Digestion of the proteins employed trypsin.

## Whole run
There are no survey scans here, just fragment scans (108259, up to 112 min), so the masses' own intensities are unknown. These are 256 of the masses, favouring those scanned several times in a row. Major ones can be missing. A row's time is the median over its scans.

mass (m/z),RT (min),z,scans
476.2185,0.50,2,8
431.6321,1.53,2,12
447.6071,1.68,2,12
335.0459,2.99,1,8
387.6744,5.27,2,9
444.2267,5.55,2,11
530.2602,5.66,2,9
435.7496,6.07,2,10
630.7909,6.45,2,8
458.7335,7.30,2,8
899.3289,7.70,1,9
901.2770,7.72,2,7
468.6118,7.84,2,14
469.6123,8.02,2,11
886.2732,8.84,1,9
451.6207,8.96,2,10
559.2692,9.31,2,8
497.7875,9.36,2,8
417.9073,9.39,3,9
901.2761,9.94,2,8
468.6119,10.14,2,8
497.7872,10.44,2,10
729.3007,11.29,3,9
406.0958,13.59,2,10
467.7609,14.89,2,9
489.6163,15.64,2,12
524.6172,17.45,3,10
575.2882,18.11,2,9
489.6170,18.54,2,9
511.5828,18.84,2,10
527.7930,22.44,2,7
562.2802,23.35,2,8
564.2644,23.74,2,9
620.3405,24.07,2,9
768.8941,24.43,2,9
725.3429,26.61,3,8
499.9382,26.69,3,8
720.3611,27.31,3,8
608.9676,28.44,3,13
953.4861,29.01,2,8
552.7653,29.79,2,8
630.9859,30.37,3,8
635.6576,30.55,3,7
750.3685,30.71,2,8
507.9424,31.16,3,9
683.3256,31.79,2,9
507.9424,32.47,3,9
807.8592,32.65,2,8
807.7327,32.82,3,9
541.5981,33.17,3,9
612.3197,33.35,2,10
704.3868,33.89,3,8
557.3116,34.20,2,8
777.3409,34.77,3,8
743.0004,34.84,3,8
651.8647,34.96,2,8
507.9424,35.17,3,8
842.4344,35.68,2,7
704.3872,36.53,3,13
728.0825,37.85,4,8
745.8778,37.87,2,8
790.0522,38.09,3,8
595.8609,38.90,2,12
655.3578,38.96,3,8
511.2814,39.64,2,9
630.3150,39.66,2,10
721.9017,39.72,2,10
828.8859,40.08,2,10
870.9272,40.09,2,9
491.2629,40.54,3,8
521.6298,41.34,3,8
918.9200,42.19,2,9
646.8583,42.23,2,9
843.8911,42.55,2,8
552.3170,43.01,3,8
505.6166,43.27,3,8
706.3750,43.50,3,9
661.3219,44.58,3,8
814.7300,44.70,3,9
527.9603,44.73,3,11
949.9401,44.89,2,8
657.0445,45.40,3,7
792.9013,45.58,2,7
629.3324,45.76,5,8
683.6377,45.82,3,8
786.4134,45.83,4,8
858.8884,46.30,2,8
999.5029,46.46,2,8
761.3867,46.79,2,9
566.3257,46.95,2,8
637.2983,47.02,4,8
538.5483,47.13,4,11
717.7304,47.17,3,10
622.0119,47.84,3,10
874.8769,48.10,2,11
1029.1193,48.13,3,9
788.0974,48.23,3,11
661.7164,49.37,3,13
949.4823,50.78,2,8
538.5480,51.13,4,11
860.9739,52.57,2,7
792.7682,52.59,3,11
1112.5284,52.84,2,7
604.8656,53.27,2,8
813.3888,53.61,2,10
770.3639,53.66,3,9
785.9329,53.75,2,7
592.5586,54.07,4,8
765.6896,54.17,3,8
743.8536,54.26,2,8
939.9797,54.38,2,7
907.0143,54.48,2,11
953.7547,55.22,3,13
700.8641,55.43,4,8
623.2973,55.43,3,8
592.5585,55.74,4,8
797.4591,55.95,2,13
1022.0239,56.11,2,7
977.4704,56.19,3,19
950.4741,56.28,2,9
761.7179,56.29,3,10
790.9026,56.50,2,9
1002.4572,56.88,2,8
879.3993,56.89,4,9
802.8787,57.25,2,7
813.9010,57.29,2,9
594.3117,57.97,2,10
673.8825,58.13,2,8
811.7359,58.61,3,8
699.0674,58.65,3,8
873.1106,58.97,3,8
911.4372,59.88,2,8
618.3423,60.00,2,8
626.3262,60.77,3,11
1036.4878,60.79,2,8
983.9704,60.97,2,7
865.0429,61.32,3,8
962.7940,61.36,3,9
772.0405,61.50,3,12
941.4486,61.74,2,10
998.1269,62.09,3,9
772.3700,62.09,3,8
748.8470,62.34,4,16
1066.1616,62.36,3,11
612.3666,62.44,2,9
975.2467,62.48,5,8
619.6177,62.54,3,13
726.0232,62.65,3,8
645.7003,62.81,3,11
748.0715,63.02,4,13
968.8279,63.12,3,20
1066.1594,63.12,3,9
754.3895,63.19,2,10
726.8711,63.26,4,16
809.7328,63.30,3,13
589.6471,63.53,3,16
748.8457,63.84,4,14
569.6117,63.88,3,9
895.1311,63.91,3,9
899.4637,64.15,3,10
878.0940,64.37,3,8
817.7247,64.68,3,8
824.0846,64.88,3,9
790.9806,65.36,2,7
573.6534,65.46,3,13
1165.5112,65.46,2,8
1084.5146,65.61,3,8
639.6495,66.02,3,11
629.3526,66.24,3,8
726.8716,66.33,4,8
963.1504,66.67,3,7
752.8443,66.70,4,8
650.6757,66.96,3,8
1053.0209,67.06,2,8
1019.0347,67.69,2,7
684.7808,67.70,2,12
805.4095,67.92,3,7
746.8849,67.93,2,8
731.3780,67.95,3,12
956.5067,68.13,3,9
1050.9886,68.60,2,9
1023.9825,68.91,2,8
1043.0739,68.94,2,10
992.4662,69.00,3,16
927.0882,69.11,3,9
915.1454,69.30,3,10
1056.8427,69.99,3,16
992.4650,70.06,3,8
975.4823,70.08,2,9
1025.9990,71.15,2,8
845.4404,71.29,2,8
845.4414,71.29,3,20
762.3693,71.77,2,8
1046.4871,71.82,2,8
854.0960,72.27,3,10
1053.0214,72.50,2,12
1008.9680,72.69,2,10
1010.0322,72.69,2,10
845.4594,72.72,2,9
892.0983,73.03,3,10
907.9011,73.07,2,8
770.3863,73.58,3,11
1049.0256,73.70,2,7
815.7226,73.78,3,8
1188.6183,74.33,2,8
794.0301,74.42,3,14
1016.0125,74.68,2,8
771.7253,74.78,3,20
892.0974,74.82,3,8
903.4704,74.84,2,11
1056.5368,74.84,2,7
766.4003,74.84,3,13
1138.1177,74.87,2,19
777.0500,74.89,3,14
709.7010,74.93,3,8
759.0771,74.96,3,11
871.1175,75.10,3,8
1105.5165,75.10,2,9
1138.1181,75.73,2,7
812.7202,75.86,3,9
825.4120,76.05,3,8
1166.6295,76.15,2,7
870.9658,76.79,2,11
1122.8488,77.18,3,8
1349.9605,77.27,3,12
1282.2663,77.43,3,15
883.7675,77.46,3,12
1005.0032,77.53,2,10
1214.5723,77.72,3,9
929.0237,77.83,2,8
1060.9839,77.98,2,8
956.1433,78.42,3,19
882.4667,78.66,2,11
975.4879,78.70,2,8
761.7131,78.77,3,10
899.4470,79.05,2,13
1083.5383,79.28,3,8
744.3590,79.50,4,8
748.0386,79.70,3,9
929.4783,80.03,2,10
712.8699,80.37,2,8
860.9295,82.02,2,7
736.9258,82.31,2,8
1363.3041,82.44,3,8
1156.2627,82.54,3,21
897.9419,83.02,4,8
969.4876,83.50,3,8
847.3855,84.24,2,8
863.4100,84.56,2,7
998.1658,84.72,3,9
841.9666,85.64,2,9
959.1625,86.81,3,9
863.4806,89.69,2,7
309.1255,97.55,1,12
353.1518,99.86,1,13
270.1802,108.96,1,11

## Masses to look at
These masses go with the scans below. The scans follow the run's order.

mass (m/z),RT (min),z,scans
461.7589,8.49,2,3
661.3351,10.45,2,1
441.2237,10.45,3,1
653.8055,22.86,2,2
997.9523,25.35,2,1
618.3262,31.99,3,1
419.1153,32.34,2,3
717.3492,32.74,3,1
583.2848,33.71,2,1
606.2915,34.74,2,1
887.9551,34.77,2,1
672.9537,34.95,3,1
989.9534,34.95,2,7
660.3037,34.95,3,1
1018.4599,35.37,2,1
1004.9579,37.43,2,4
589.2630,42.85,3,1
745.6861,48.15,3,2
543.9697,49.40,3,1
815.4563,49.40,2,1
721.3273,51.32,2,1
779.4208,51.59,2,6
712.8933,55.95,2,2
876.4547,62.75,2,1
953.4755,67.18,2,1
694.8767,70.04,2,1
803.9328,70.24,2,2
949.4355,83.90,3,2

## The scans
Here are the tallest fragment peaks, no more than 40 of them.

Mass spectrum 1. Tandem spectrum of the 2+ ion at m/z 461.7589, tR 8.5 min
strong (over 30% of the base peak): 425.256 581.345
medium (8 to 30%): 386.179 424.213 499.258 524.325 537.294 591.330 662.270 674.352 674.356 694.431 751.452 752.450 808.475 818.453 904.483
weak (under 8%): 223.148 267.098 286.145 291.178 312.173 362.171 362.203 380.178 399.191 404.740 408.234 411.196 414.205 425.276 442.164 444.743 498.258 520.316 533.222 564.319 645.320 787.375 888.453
Annotation:
| m/z | ion |
|---|---|
| 291.18 | y_5++ |
| 312.17 | y_2+ |
| 399.19 | b_5+ |
| 404.74 | y_8++ |
| 408.23 | y_3-NH3+ |
| 425.26 | y_3+ |
| 498.26 | b_6+ |
| 524.33 | y_4+ |
| 564.32 | y_5-NH3+ |
| 581.35 | y_5+ |
| 694.43 | y_6+ |
| 751.45 | y_7+ |
| 808.48 | y_8+ |
First choice: NGGIGVLHR
Reliability: secure

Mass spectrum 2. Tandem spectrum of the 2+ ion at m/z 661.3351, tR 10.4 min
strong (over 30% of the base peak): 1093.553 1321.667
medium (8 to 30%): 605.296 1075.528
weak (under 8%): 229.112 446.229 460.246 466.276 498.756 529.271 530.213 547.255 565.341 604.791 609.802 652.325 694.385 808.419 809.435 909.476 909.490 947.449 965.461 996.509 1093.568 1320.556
Annotation:
| m/z | ion |
|---|---|
| 446.23 | y_7-H2O++ |
| 466.28 | y_3+ |
| 498.76 | y_8++ |
| 565.34 | y_4+ |
| 604.79 | y_10++ |
| 605.30 | y_10++ isotope |
| 652.33 | precursor-H2O++ |
| 694.39 | y_5+ |
| 808.42 | y_6+ |
| 909.48 | y_7+ |
| 996.51 | y_8+ |
| 1075.53 | y_9-H2O+ |
| 1093.57 | y_9+ |
| 1321.67 | precursor+ |
First choice: LDPSTNEVYRK
Reliability: probable

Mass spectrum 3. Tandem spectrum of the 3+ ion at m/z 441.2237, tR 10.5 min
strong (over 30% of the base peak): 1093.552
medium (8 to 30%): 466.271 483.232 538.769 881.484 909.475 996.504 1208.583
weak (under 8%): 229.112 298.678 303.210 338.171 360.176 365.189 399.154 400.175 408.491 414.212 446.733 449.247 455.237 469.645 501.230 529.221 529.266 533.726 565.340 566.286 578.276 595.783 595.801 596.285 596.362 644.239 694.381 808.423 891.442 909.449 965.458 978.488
The same neutral mass as scan 2, in a different charge state and at about the same time. The peaks in common include scan 2's y_3+, y_4+, y_5+, y_6+, y_7+, y_8+ and y_9+.
Annotation:
| m/z | ion |
|---|---|
| 229.11 | b_2+ |
| 303.21 | y_2+ |
| 365.19 | y_9+++ |
| 446.73 | y_7-NH3++ |
| 449.25 | y_3-NH3+ |
| 455.24 | y_7++ |
| 466.27 | y_3+ |
| 529.22 | int. PSTNE |
| 538.77 | y_9-NH3++ |
| 565.34 | y_4+ |
| 595.78 | y_10-H2O++ |
| 596.29 | y_10-NH3++ |
| 694.38 | y_5+ |
| 808.42 | y_6+ |
| 909.48 | y_7+ |
| 978.49 | y_8-H2O+ |
| 996.50 | y_8+ |
| 1093.55 | y_9+ |
| 1208.58 | y_10+ |
First choice: LDPSTNEVYRK
Reliability: secure

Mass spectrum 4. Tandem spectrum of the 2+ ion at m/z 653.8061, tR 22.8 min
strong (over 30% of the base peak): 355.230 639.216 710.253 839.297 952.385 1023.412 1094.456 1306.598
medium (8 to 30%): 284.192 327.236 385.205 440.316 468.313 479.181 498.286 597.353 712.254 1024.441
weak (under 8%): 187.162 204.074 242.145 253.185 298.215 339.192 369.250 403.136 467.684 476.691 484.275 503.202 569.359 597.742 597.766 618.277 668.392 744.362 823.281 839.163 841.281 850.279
Annotation:
| m/z | ion |
|---|---|
| 284.19 | b_3+ |
| 327.24 | a_4+ |
| 355.23 | b_4+ |
| 385.21 | int. AALE |
| 440.32 | a_5+ |
| 467.68 | y_8-H2O++ |
| 468.31 | b_5+ |
| 476.69 | y_8++ |
| 479.18 | y_4+ |
| 503.20 | y_9-H2O++ |
| 569.36 | a_6+ |
| 597.35 | b_6+ |
| 639.22 | y_5+ |
| 668.39 | b_7+ |
| 710.25 | y_6+ |
| 839.30 | y_7+ |
| 952.39 | y_8+ |
| 1023.41 | y_9+ |
| 1094.46 | y_10+ |
| 1306.60 | precursor+ |
First choice: LVAALEAC[Carbamidomethyl]GC[Carbamidomethyl]DK
Reliability: secure

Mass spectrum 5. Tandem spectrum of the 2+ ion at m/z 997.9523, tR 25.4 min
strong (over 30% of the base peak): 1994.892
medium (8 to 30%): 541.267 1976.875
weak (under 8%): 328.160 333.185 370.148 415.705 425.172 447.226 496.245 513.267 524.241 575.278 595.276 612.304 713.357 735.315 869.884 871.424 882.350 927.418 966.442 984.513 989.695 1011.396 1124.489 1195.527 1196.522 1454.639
Annotation:
| m/z | ion |
|---|---|
| 328.16 | b_4+ |
| 333.19 | y_3+ |
| 425.17 | b_6-NH3+ |
| 447.23 | y_4+ |
| 524.24 | b_7-NH3+ |
| 541.27 | b_7+ |
| 575.28 | y_5+ |
| 595.28 | b_8-NH3+ |
| 612.30 | b_8+ |
| 713.36 | b_9+ |
| 735.32 | y_6+ |
| 869.88 | y_17++ |
| 871.42 | b_11+ |
| 882.35 | y_7+ |
| 984.51 | b_12+ |
| 1011.40 | y_8+ |
| 1124.49 | y_9+ |
| 1195.53 | y_10+ |
| 1196.52 | y_10+ isotope |
| 1454.64 | y_13+ |
| 1994.89 | precursor+ |
First choice: AANAGGVATSALEM[Oxidation]C[Carbamidomethyl]QNSAR
Reliability: secure

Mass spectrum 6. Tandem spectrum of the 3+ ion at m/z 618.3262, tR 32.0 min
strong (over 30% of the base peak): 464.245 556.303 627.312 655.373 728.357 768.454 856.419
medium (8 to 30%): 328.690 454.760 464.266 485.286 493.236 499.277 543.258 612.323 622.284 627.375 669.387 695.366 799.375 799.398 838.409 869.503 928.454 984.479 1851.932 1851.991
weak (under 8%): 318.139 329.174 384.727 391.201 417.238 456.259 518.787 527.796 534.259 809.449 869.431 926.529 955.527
Annotation:
| m/z | ion |
|---|---|
| 329.17 | b_3+ |
| 384.73 | b_8++ |
| 391.20 | y_7-H2O++ |
| 454.76 | b_10-H2O++ |
| 464.25 | y_4+ |
| 499.28 | b_11++ |
| 518.79 | b_12-H2O++ |
| 527.80 | b_12++ |
| 534.26 | y_11-H2O++ |
| 543.26 | y_11++ |
| 556.30 | b_6+ |
| 612.32 | precursor-H2O+++ |
| 627.31 | y_5+ |
| 627.38 | a_7+ |
| 655.37 | b_7+ |
| 695.37 | b_15++ |
| 728.36 | y_6+ |
| 768.45 | b_8+ |
| 799.40 | y_7+ |
| 838.41 | y_8-H2O+ |
| 856.42 | y_8+ |
| 869.50 | b_9+ |
| 926.53 | b_10+ |
| 984.48 | y_10+ |
First choice: AKEAGVVLTGAGATYPYGK
Reliability: secure

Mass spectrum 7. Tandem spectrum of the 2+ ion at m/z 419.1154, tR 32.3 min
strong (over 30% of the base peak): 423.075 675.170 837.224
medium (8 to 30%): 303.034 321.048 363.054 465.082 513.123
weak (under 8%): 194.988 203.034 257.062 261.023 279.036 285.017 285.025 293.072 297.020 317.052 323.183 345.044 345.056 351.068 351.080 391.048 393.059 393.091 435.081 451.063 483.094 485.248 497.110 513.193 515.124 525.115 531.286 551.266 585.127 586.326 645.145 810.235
Annotation: none
First choice: no reliable match

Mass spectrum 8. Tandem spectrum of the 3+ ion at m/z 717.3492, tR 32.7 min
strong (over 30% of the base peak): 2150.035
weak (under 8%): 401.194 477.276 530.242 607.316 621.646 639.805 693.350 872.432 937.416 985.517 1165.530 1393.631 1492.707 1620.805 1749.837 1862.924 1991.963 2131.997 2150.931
Annotation:
| m/z | ion |
|---|---|
| 477.28 | y_4+ |
| 530.24 | b_5+ |
| 607.32 | b_11++ |
| 621.65 | y_16+++ |
| 639.81 | y_11++ |
| 693.35 | y_6+ |
| 872.43 | b_8+ |
| 937.42 | y_8+ |
| 985.52 | b_9+ |
| 1165.53 | y_10+ |
| 1393.63 | y_12+ |
| 1492.71 | y_13+ |
| 1620.81 | y_14+ |
| 1749.84 | y_15+ |
| 1862.92 | y_16+ |
| 1991.96 | y_17+ |
| 2150.04 | precursor+ |
First choice: TGELEKVDILDEDSEKSSR
Reliability: secure

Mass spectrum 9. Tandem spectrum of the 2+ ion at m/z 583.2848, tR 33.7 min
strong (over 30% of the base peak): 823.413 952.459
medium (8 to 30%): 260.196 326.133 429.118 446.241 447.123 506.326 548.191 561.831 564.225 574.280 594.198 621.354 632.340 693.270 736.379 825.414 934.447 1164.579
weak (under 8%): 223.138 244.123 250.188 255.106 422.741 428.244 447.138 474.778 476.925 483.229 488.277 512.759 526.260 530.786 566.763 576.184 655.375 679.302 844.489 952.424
Annotation:
| m/z | ion |
|---|---|
| 260.20 | y_2+ |
| 326.13 | b_3-NH3+ |
| 506.33 | y_4+ |
| 526.26 | y_9++ |
| 574.28 | precursor-H2O++ |
| 621.35 | y_5+ |
| 736.38 | y_6+ |
| 823.41 | y_7+ |
| 934.45 | y_8-H2O+ |
| 952.46 | y_8+ |
First choice: NVESDDFVLK
Reliability: secure

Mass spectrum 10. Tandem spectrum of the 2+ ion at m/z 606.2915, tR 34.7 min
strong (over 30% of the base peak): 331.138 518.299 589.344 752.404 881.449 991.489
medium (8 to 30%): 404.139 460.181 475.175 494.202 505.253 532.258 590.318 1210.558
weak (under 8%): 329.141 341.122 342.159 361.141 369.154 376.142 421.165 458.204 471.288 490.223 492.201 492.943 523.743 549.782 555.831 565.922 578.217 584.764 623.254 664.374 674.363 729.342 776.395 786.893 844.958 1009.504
Annotation:
| m/z | ion |
|---|---|
| 329.14 | int. AQE |
| 331.14 | b_3+ |
| 460.18 | b_4+ |
| 505.25 | y_8++ |
| 518.30 | y_4+ |
| 532.26 | y_9-NH3++ |
| 589.34 | y_5+ |
| 623.25 | b_5+ |
| 752.40 | y_6+ |
| 881.45 | y_7+ |
| 991.49 | y_8-H2O+ |
| 1009.50 | y_8+ |
First choice: MAQEYAPFVR
Reliability: secure

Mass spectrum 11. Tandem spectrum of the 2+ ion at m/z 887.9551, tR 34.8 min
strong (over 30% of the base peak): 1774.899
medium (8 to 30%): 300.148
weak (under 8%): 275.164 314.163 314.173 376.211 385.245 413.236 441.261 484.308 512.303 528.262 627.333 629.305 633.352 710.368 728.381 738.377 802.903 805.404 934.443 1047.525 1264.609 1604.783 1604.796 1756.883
Annotation:
| m/z | ion |
|---|---|
| 385.25 | a_4+ |
| 413.24 | b_4+ |
| 484.31 | a_5+ |
| 512.30 | b_5+ |
| 627.33 | b_6+ |
| 633.35 | y_6+ |
| 710.37 | b_7-H2O+ |
| 728.38 | b_7+ |
| 738.38 | y_14++ |
| 802.90 | y_15++ |
| 805.40 | y_8+ |
| 934.44 | y_9+ |
| 1047.53 | y_10+ |
| 1604.80 | y_15+ |
| 1774.90 | precursor+ |
First choice: VAELVDTLEGDEKTGAK
Reliability: secure

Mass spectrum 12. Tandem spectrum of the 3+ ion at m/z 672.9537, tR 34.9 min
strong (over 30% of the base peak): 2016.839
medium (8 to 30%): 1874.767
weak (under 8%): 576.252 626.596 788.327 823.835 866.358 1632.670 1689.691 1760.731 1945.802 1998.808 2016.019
Annotation:
| m/z | ion |
|---|---|
| 788.33 | y_14++ |
| 866.36 | y_7+ |
| 1632.67 | y_15+ |
| 1689.69 | y_16+ |
| 1760.73 | y_17+ |
| 1874.77 | y_18+ |
| 1945.80 | y_19+ |
| 2016.84 | precursor+ |
First choice: AANAGGVATSALEMC[Carbamidomethyl]QNSAR and a potassium ion in place of a proton (+37.956 Da), position not fixed by the fragments
Reliability: uncertain

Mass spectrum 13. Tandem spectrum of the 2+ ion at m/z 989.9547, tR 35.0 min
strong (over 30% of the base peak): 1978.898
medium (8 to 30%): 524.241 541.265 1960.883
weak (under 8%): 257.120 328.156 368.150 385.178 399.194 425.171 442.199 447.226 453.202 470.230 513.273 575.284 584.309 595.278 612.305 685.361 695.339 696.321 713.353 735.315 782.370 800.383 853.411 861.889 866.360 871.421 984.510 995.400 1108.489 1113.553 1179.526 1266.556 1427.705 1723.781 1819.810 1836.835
Relative to scan 5, this peptide measures about 16.00 Da lighter. Recurring here: that scan's b_7+, b_8+, b_9+, b_11+, b_12+, y_4+, y_5+ and y_6+. Moved by the same mass, divided by the ion's charge: that scan's y_7+ to 866.36, y_8+ to 995.40, y_9+ to 1108.49, y_10+ to 1179.53, y_17++ to 861.89.
Annotation:
| m/z | ion |
|---|---|
| 257.12 | b_3+ |
| 328.16 | b_4+ |
| 368.15 | b_5-NH3+ |
| 385.18 | b_5+ |
| 425.17 | b_6-NH3+ |
| 442.20 | b_6+ |
| 447.23 | y_4+ |
| 513.27 | a_7+ |
| 524.24 | b_7-NH3+ |
| 541.27 | b_7+ |
| 575.28 | y_5+ |
| 584.31 | a_8+ |
| 595.28 | b_8-NH3+ |
| 612.31 | b_8+ |
| 685.36 | a_9+ |
| 695.34 | b_9-H2O+ |
| 696.32 | b_9-NH3+ |
| 713.35 | b_9+ |
| 735.32 | y_6+ |
| 782.37 | b_10-H2O+ |
| 800.38 | b_10+ |
| 853.41 | b_11-H2O+ |
| 861.89 | y_17++ |
| 866.36 | y_7+ |
| 871.42 | b_11+ |
| 984.51 | b_12+ |
| 995.40 | y_8+ |
| 1108.49 | y_9+ |
| 1113.55 | b_13+ |
| 1179.53 | y_10+ |
| 1266.56 | y_11+ |
| 1819.81 | y_18-NH3+ |
| 1836.84 | y_18+ |
| 1978.90 | precursor+ |
First choice: AANAGGVATSALEMC[Carbamidomethyl]QNSAR
Reliability: secure

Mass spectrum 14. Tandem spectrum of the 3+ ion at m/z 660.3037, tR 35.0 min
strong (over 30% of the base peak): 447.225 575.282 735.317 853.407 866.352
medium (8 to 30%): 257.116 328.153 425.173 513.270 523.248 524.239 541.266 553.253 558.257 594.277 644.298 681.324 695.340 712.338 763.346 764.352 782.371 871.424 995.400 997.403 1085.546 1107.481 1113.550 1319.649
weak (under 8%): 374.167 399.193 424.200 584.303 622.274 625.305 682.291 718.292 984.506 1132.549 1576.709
The same neutral mass as scan 13, in a different charge state and at about the same time. Shared peaks include scan 13's b_11+, b_12+, b_13+, y_4+, y_5+, y_6+, y_7+ and y_8+.
Annotation:
| m/z | ion |
|---|---|
| 425.17 | b_6-NH3+ |
| 447.23 | y_4+ |
| 524.24 | b_7-NH3+ |
| 541.27 | b_7+ |
| 558.26 | y_5-NH3+ |
| 575.28 | y_5+ |
| 695.34 | b_9-H2O+ |
| 718.29 | y_6-NH3+ |
| 735.32 | y_6+ |
| 782.37 | b_10-H2O+ |
| 853.41 | b_11-H2O+ |
| 866.35 | y_7+ |
| 871.42 | b_11+ |
| 984.51 | b_12+ |
| 995.40 | y_8+ |
| 1113.55 | b_13+ |
| 1576.71 | y_15-H2O+ |
First choice: AANAGGVATSALEMC[Carbamidomethyl]QNSAR
Reliability: probable

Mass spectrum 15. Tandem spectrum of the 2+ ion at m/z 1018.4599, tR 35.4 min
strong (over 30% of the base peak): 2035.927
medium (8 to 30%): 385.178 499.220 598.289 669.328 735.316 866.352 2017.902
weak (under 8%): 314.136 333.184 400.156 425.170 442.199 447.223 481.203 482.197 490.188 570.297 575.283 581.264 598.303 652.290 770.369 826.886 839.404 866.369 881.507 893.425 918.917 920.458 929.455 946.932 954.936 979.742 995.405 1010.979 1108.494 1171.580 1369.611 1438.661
Compared with scan 13, this peptide measures about 57.01 Da heavier. Shared peaks include scan 13's y_4+, y_5+, y_6+, y_7+, y_8+ and y_9+. Moved by the same mass: that scan's b_5+ to 442.20, b_6+ to 499.22, b_7+ to 598.29, b_8+ to 669.33, b_9+ to 770.37.
Annotation:
| m/z | ion |
|---|---|
| 333.18 | y_3+ |
| 385.18 | b_4+ |
| 425.17 | b_5-NH3+ |
| 442.20 | b_5+ |
| 447.22 | y_4+ |
| 481.20 | b_6-H2O+ |
| 482.20 | b_6-NH3+ |
| 499.22 | b_6+ |
| 570.30 | a_7+ |
| 575.28 | y_5+ |
| 581.26 | b_7-NH3+ |
| 598.29 | b_7+ |
| 652.29 | b_8-NH3+ |
| 669.33 | b_8+ |
| 735.32 | y_6+ |
| 770.37 | b_9+ |
| 839.40 | b_10-H2O+ |
| 866.37 | y_7+ |
| 918.92 | y_18++ |
| 995.41 | y_8+ |
| 1108.49 | y_9+ |
| 1438.66 | y_13+ |
First choice: [Carbamidomethyl]-AANAGGVATSALEMC[Carbamidomethyl]QNSAR
Reliability: favoured

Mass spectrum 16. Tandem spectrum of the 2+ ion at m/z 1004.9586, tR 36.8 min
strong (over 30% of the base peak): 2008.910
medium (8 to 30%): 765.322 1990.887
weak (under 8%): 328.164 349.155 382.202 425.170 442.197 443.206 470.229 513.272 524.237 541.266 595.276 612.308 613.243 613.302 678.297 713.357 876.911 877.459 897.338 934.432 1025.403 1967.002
Annotation:
| m/z | ion |
|---|---|
| 328.16 | b_4+ |
| 425.17 | b_6-NH3+ |
| 442.20 | b_6+ |
| 524.24 | b_7-NH3+ |
| 541.27 | b_7+ |
| 595.28 | b_8-NH3+ |
| 612.31 | b_8+ |
| 713.36 | b_9+ |
| 876.91 | y_17++ |
| 1025.40 | y_8+ |
| 2008.91 | precursor+ |
First choice: AANAGGVATSALE[Methyl]M[Oxidation]C[Carbamidomethyl]QNSAR
Reliability: outside chance

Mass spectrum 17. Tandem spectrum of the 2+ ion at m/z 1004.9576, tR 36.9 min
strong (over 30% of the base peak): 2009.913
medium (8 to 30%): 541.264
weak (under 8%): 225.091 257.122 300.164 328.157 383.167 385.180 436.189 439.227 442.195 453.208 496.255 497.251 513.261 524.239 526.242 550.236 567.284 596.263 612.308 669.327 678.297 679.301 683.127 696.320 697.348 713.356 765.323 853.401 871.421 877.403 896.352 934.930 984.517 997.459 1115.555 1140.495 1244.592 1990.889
Annotation:
| m/z | ion |
|---|---|
| 257.12 | b_3+ |
| 300.16 | a_4+ |
| 328.16 | b_4+ |
| 385.18 | b_5+ |
| 442.20 | b_6+ |
| 524.24 | b_7-NH3+ |
| 541.26 | b_7+ |
| 596.26 | y_10-H2O++ |
| 612.31 | b_8+ |
| 696.32 | b_9-NH3+ |
| 713.36 | b_9+ |
| 853.40 | b_11-H2O+ |
| 871.42 | b_11+ |
| 984.52 | b_12+ |
First choice: AANAGGVATSALE[Methyl]M[Oxidation]C[Carbamidomethyl]QNSAR
Reliability: outside chance
Competing matches: AANAGGVATSALEM[Oxidation]C[Carbamidomethyl]QNSAR[Methyl], outside chance
The site of the modification is ambiguous.

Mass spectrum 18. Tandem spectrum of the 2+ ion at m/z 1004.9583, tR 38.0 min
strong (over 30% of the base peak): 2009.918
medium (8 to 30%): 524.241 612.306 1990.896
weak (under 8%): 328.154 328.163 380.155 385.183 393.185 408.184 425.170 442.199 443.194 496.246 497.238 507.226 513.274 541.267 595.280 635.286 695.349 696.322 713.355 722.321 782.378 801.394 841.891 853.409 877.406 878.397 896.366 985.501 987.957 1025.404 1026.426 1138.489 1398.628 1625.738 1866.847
Relative to scan 5, the neutral mass is about 14.01 Da heavier. Shared peaks include scan 5's b_4+, b_7+, b_8+ and b_9+. Shifted by that mass: that scan's y_7+ to 896.37, y_8+ to 1025.40, y_9+ to 1138.49.
Annotation:
| m/z | ion |
|---|---|
| 328.16 | b_4+ |
| 385.18 | b_5+ |
| 425.17 | b_6-NH3+ |
| 442.20 | b_6+ |
| 513.27 | a_7+ |
| 524.24 | b_7-NH3+ |
| 541.27 | b_7+ |
| 595.28 | b_8-NH3+ |
| 612.31 | b_8+ |
| 695.35 | b_9-H2O+ |
| 696.32 | b_9-NH3+ |
| 713.36 | b_9+ |
| 782.38 | b_10-H2O+ |
| 853.41 | b_11-H2O+ |
| 896.37 | y_7+ |
| 1025.40 | y_8+ |
| 1138.49 | y_9+ |
| 1866.85 | y_18+ |
First choice: AANAGGVATSALEM[Oxidation]C[Carbamidomethyl]QNSAR[Methyl]
Reliability: favoured
Competing matches: AANAGGVATSALE[Methyl]M[Oxidation]C[Carbamidomethyl]QNSAR, outside chance
The site of the modification is ambiguous.

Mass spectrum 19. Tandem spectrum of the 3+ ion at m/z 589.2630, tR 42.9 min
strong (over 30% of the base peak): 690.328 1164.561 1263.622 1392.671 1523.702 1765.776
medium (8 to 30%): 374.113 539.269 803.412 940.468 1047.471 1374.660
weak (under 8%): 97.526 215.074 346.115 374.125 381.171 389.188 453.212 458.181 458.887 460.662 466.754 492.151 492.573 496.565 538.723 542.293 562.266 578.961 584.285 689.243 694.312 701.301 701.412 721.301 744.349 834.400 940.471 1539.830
Annotation:
| m/z | ion |
|---|---|
| 374.11 | b_3+ |
| 539.27 | y_9++ |
| 690.33 | y_6+ |
| 803.41 | y_7+ |
| 940.47 | y_8+ |
| 1164.56 | y_10+ |
| 1263.62 | y_11+ |
| 1374.66 | y_12-H2O+ |
| 1392.67 | y_12+ |
| 1523.70 | y_13+ |
| 1765.78 | precursor+ |
First choice: C[Pyro-carbamidomethyl]VMEVSHHLGNNMVR
Reliability: favoured

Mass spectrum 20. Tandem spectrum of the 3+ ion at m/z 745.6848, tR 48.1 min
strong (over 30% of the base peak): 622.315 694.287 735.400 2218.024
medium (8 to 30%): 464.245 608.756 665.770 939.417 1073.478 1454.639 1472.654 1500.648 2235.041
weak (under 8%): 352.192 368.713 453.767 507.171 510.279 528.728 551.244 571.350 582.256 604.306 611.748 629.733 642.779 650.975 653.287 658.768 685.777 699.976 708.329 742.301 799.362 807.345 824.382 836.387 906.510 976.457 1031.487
Annotation:
| m/z | ion |
|---|---|
| 464.25 | y_4+ |
| 510.28 | y_10++ |
| 551.24 | b_9++ |
| 582.26 | b_5+ |
| 604.31 | y_6-H2O+ |
| 608.76 | b_10++ |
| 622.32 | y_6+ |
| 665.77 | b_11++ |
| 685.78 | b_12-NH3++ |
| 694.29 | b_12++ |
| 735.40 | y_7+ |
| 824.38 | b_7+ |
| 1472.65 | a_13+ |
| 1500.65 | b_13+ |
| 2235.04 | precursor+ |
First choice: TDVEHIENYDNGIIGTGPYK
Reliability: probable

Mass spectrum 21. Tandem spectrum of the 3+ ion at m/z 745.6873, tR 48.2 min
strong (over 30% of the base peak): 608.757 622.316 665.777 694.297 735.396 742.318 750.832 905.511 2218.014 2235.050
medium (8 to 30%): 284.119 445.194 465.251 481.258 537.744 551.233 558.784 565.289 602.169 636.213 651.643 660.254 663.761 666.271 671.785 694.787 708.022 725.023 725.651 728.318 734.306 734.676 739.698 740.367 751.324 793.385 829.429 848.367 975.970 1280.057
The same precursor as scan 20 and at about the same time. The peaks in common include that scan's b_10++, b_11++, b_12++, y_6+ and y_7+.
Annotation:
| m/z | ion |
|---|---|
| 445.19 | b_4+ |
| 558.78 | y_11-H2O++ |
| 565.29 | y_5+ |
| 608.76 | b_10++ |
| 622.32 | y_6+ |
| 665.78 | b_11++ |
| 694.30 | b_12++ |
| 735.40 | y_7+ |
| 739.70 | precursor-H2O+++ |
| 742.32 | b_13-NH3++ |
| 750.83 | b_13++ |
| 905.51 | y_9+ |
| 2235.05 | precursor+ |
First choice: TDVEHIENYDNGIIGTGPYK
Reliability: probable

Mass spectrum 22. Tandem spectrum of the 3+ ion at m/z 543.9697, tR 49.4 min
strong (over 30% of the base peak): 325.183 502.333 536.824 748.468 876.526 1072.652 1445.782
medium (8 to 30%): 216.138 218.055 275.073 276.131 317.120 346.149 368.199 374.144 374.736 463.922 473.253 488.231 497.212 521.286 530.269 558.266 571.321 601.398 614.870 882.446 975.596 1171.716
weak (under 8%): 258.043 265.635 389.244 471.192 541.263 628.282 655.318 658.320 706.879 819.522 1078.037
Annotation:
| m/z | ion |
|---|---|
| 276.13 | int. GAF |
| 325.18 | int. PVGA |
| 374.74 | y_6++ |
| 389.24 | y_3+ |
| 502.33 | y_4+ |
| 530.27 | a_6+ |
| 536.82 | y_10++ |
| 558.27 | b_6+ |
| 571.32 | int. PVGAFV |
| 601.40 | y_5+ |
| 614.87 | y_12++ |
| 655.32 | b_7+ |
| 748.47 | y_6+ |
| 876.53 | y_8+ |
| 882.45 | b_10+ |
| 975.60 | y_9+ |
| 1072.65 | y_10+ |
| 1171.72 | y_11+ |
| 1445.78 | y_14+ |
First choice: ALGC[Carbamidomethyl]GVPVGAFVLNKK
Reliability: secure

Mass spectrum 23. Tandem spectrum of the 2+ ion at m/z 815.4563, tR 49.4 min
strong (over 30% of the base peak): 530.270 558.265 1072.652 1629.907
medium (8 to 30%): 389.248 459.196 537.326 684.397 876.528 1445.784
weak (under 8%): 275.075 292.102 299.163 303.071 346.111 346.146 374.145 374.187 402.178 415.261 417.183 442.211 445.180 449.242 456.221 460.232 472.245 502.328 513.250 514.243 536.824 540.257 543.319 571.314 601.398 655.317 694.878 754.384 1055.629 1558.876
Same neutral mass as scan 22, at another charge and at about the same time. Shared peaks include scan 22's b_7+, y_3+, y_4+, y_5+, y_8+, y_10+, y_10++ and y_14+.
Annotation:
| m/z | ion |
|---|---|
| 374.15 | int. GC[Carbamidomethyl]GV |
| 389.25 | y_3+ |
| 402.18 | b_4+ |
| 459.20 | b_5+ |
| 502.33 | y_4+ |
| 530.27 | a_6+ |
| 536.82 | y_10++ |
| 540.26 | b_6-H2O+ |
| 558.27 | b_6+ |
| 601.40 | y_5+ |
| 655.32 | b_7+ |
| 694.88 | y_13++ |
| 754.38 | b_8+ |
| 876.53 | y_8+ |
| 1055.63 | y_10-NH3+ |
| 1072.65 | y_10+ |
| 1445.78 | y_14+ |
| 1558.88 | y_15+ |
| 1629.91 | precursor+ |
First choice: ALGC[Carbamidomethyl]GVPVGAFVLNKK
Reliability: secure

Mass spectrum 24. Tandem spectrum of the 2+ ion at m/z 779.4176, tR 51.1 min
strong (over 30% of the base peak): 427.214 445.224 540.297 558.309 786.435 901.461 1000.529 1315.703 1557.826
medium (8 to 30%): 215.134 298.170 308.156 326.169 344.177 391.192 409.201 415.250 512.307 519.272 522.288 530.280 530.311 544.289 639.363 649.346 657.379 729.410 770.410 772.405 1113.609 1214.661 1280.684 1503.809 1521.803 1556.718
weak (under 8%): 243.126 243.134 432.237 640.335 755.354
Annotation:
| m/z | ion |
|---|---|
| 215.13 | a_2+ |
| 243.13 | b_2+ |
| 326.17 | b_3-H2O+ |
| 344.18 | b_3+ |
| 415.25 | int. TTIV |
| 427.21 | b_4-H2O+ |
| 432.24 | y_4+ |
| 445.22 | b_4+ |
| 519.27 | y_5+ |
| 540.30 | b_5-H2O+ |
| 558.31 | b_5+ |
| 639.36 | b_6-H2O+ |
| 649.35 | y_13-H2O++ |
| 657.38 | b_6+ |
| 729.41 | y_7+ |
| 770.41 | precursor-H2O++ |
| 772.41 | b_7+ |
| 786.44 | y_8+ |
| 901.46 | y_9+ |
| 1000.53 | y_10+ |
| 1113.61 | y_11+ |
| 1214.66 | y_12+ |
| 1315.70 | y_13+ |
| 1557.83 | precursor+ |
First choice: EITTIVDGPISGEVK
Reliability: secure

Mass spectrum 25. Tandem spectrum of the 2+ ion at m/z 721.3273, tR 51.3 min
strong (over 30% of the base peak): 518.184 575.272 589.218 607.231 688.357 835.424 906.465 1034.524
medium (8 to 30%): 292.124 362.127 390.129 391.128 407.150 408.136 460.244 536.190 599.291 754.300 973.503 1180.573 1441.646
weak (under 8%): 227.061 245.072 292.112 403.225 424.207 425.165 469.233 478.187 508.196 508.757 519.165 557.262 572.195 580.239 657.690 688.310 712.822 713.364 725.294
Annotation:
| m/z | ion |
|---|---|
| 227.06 | b_2-H2O+ |
| 245.07 | b_2+ |
| 292.12 | int. YQ |
| 390.13 | b_3-H2O+ |
| 403.23 | y_3+ |
| 407.15 | int. DYQ |
| 408.14 | b_3+ |
| 460.24 | y_4+ |
| 478.19 | int. DYQA |
| 508.20 | a_4+ |
| 508.76 | y_9-H2O++ |
| 518.18 | b_4-H2O+ |
| 519.17 | b_4-NH3+ |
| 536.19 | b_4+ |
| 557.26 | y_5-H2O+ |
| 575.27 | y_5+ |
| 589.22 | b_5-H2O+ |
| 599.29 | y_10++ |
| 607.23 | b_5+ |
| 688.36 | y_6+ |
| 712.82 | precursor-NH3++ |
| 754.30 | b_6+ |
| 835.42 | y_7+ |
| 906.47 | y_8+ |
| 1034.52 | y_9+ |
| 1180.57 | y_10-NH3+ |
| 1441.65 | precursor+ |
First choice: EDYQAFLDGEVR
Reliability: secure

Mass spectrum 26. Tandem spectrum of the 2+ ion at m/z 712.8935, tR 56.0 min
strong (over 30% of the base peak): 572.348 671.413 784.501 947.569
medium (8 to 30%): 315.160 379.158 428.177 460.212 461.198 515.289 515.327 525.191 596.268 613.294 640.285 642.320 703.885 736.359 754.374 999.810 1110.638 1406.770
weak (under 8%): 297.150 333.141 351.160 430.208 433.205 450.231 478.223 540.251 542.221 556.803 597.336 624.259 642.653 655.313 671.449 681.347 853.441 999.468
Annotation:
| m/z | ion |
|---|---|
| 297.15 | b_3-H2O+ |
| 379.16 | int. NTY |
| 428.18 | int. TYY |
| 450.23 | a_4+ |
| 460.21 | b_4-H2O+ |
| 461.20 | b_4-NH3+ |
| 478.22 | b_4+ |
| 515.33 | y_4+ |
| 542.22 | int. NTYY |
| 572.35 | y_5+ |
| 597.34 | y_10-H2O++ |
| 624.26 | b_5-NH3+ |
| 671.41 | y_6+ |
| 703.89 | precursor-H2O++ |
| 736.36 | b_6-H2O+ |
| 754.37 | b_6+ |
| 784.50 | y_7+ |
| 853.44 | b_7+ |
| 947.57 | y_8+ |
First choice: VNTYYIVGLQVR
Reliability: secure

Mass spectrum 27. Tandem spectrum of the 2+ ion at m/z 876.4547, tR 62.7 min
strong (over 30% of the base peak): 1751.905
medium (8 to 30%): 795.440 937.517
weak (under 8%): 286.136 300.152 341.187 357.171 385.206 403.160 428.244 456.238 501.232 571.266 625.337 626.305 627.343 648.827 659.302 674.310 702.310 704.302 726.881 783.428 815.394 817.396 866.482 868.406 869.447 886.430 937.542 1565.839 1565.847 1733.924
Annotation: none
First choice: none found

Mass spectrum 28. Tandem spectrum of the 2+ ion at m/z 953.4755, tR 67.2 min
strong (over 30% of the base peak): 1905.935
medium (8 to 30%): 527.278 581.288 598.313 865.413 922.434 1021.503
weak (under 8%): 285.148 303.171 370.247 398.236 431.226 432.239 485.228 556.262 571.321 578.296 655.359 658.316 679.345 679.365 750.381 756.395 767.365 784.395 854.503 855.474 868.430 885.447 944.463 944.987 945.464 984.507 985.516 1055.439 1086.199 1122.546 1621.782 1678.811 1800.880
Annotation:
| m/z | ion |
|---|---|
| 285.15 | b_3+ |
| 303.17 | y_2+ |
| 398.24 | b_4+ |
| 431.23 | y_3+ |
| 527.28 | b_5+ |
| 578.30 | y_4+ |
| 581.29 | b_6-NH3+ |
| 598.31 | b_6+ |
| 679.35 | y_5+ |
| 750.38 | y_6+ |
| 756.40 | a_7+ |
| 767.37 | b_7-NH3+ |
| 784.40 | b_7+ |
| 865.41 | y_7+ |
| 868.43 | b_8-NH3+ |
| 885.45 | b_8+ |
| 922.43 | y_8+ |
| 944.46 | precursor-H2O++ |
| 984.51 | b_9+ |
| 985.52 | b_9+ isotope |
| 1021.50 | y_9+ |
| 1122.55 | y_10+ |
| 1621.78 | y_14+ |
| 1678.81 | y_15+ |
| 1905.94 | precursor+ |
First choice: NIGLEAWTVGDATFQQR
Reliability: secure

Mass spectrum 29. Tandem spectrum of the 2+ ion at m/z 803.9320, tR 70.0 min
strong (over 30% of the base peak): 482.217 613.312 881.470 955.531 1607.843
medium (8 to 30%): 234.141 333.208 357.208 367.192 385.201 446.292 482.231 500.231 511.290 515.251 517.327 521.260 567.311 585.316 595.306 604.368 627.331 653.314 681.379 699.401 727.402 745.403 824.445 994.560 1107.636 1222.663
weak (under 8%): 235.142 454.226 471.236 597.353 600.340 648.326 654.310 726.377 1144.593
Annotation:
| m/z | ion |
|---|---|
| 234.14 | y_2+ |
| 333.21 | y_3+ |
| 357.21 | a_4+ |
| 367.19 | b_4-H2O+ |
| 385.20 | b_4+ |
| 446.29 | y_4+ |
| 482.23 | b_5-H2O+ |
| 500.23 | b_5+ |
| 517.33 | y_5+ |
| 585.32 | a_6+ |
| 595.31 | b_6-H2O+ |
| 604.37 | y_6+ |
| 613.31 | b_6+ |
| 681.38 | y_14-NH3++ |
| 824.45 | y_8+ |
| 881.47 | y_9+ |
| 994.56 | y_10+ |
| 1107.64 | y_11+ |
| 1222.66 | y_12+ |
First choice: EVGVDLIGGYSALVSK
Reliability: secure

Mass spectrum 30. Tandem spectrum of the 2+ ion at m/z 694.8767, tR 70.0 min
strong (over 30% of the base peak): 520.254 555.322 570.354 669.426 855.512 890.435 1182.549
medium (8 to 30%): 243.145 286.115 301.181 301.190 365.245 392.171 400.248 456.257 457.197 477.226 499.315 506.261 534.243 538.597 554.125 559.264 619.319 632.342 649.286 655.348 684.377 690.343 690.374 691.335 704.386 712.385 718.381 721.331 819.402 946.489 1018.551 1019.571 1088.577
Annotation:
| m/z | ion |
|---|---|
| 301.19 | y_3+ |
| 400.25 | y_4+ |
| 456.26 | int. WVAV |
| 499.32 | y_5+ |
| 506.26 | a_5+ |
| 520.25 | int. YWVA |
| 534.24 | b_5+ |
| 570.35 | y_6+ |
| 669.43 | y_7+ |
| 819.40 | b_7+ |
| 855.51 | y_8+ |
| 890.44 | b_8+ |
| 1018.55 | y_9+ |
| 1088.58 | b_10+ |
First choice: GALEYWVAVVKPG
Reliability: secure

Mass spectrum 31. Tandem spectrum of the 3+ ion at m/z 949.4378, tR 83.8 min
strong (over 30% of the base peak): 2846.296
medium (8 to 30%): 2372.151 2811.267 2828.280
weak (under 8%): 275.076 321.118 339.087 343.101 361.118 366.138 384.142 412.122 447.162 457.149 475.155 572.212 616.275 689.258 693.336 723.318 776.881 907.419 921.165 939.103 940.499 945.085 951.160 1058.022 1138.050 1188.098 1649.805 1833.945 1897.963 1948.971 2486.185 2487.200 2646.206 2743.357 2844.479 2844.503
Annotation:
| m/z | ion |
|---|---|
| 343.10 | b_3-H2O+ |
| 361.12 | b_3+ |
| 447.16 | a_4+ |
| 457.15 | b_4-H2O+ |
| 475.16 | b_4+ |
| 572.21 | b_5+ |
| 776.88 | y_13++ |
| 1138.05 | y_19++ |
| 1649.81 | y_14+ |
| 1833.95 | y_16+ |
| 1948.97 | y_17+ |
| 2372.15 | y_20+ |
| 2486.19 | y_21+ |
| 2487.20 | y_21+ isotope |
| 2646.21 | y_22+ |
| 2846.30 | precursor+ |
First choice: EAC[Carbamidomethyl]NPYYDALPAVVQEYMDKVNEK
Reliability: probable

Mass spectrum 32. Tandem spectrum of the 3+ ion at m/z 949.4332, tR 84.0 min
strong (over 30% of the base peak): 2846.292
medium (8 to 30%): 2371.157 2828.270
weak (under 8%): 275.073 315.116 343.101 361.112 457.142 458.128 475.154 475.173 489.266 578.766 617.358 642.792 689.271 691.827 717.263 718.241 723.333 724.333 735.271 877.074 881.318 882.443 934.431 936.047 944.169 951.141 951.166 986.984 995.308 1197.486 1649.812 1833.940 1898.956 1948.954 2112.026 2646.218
Same precursor as scan 31 and at about the same time. The peaks in common include that scan's b_3+, b_4+, y_14+, y_16+, y_17+ and y_22+.
Annotation:
| m/z | ion |
|---|---|
| 343.10 | b_3-H2O+ |
| 361.11 | b_3+ |
| 457.14 | b_4-H2O+ |
| 458.13 | b_4-NH3+ |
| 475.15 | b_4+ |
| 489.27 | y_4+ |
| 617.36 | y_5+ |
| 691.83 | y_11++ |
| 717.26 | b_6-H2O+ |
| 718.24 | b_6-NH3+ |
| 723.33 | int. PYYDAL |
| 735.27 | b_6+ |
| 881.32 | b_7-NH3+ |
| 1197.49 | b_10+ |
| 1649.81 | y_14+ |
| 1833.94 | y_16+ |
| 1948.95 | y_17+ |
| 2112.03 | y_18+ |
| 2646.22 | y_22+ |
| 2846.29 | precursor+ |
First choice: EAC[Carbamidomethyl]NPYYDALPAVVQEYMDKVNEK
Reliability: probable

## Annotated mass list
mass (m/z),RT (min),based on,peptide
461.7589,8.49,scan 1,NGGIGVLHR
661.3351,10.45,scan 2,LDPSTNEVYRK
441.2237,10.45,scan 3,LDPSTNEVYRK
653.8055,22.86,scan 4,LVAALEAC[Carbamidomethyl]GC[Carbamidomethyl]DK
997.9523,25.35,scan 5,AANAGGVATSALEM[Oxidation]C[Carbamidomethyl]QNSAR
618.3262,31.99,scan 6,AKEAGVVLTGAGATYPYGK
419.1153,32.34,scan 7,unlabelled
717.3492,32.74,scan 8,TGELEKVDILDEDSEKSSR
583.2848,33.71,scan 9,NVESDDFVLK
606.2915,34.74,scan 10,MAQEYAPFVR
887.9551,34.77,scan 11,VAELVDTLEGDEKTGAK
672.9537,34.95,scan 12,"AANAGGVATSALEMC[Carbamidomethyl]QNSAR and a potassium ion in place of a proton (+37.956 Da), position not fixed by the fragments (only a guess)"
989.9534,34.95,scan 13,AANAGGVATSALEMC[Carbamidomethyl]QNSAR
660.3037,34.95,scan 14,AANAGGVATSALEMC[Carbamidomethyl]QNSAR
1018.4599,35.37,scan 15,[Carbamidomethyl]-AANAGGVATSALEMC[Carbamidomethyl]QNSAR (uncertain)
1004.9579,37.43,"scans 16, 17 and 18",AANAGGVATSALEM[Oxidation]C[Carbamidomethyl]QNSAR[Methyl] (site uncertain)
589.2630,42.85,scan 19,C[Pyro-carbamidomethyl]VMEVSHHLGNNMVR (uncertain)
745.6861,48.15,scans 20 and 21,TDVEHIENYDNGIIGTGPYK
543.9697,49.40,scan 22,ALGC[Carbamidomethyl]GVPVGAFVLNKK
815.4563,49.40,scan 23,ALGC[Carbamidomethyl]GVPVGAFVLNKK
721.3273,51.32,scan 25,EDYQAFLDGEVR
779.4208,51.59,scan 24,EITTIVDGPISGEVK
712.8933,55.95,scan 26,VNTYYIVGLQVR
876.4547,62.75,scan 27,unlabelled
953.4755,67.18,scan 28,NIGLEAWTVGDATFQQR
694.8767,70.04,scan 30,GALEYWVAVVKPG
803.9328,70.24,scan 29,EVGVDLIGGYSALVSK
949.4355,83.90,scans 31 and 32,EAC[Carbamidomethyl]NPYYDALPAVVQEYMDKVNEK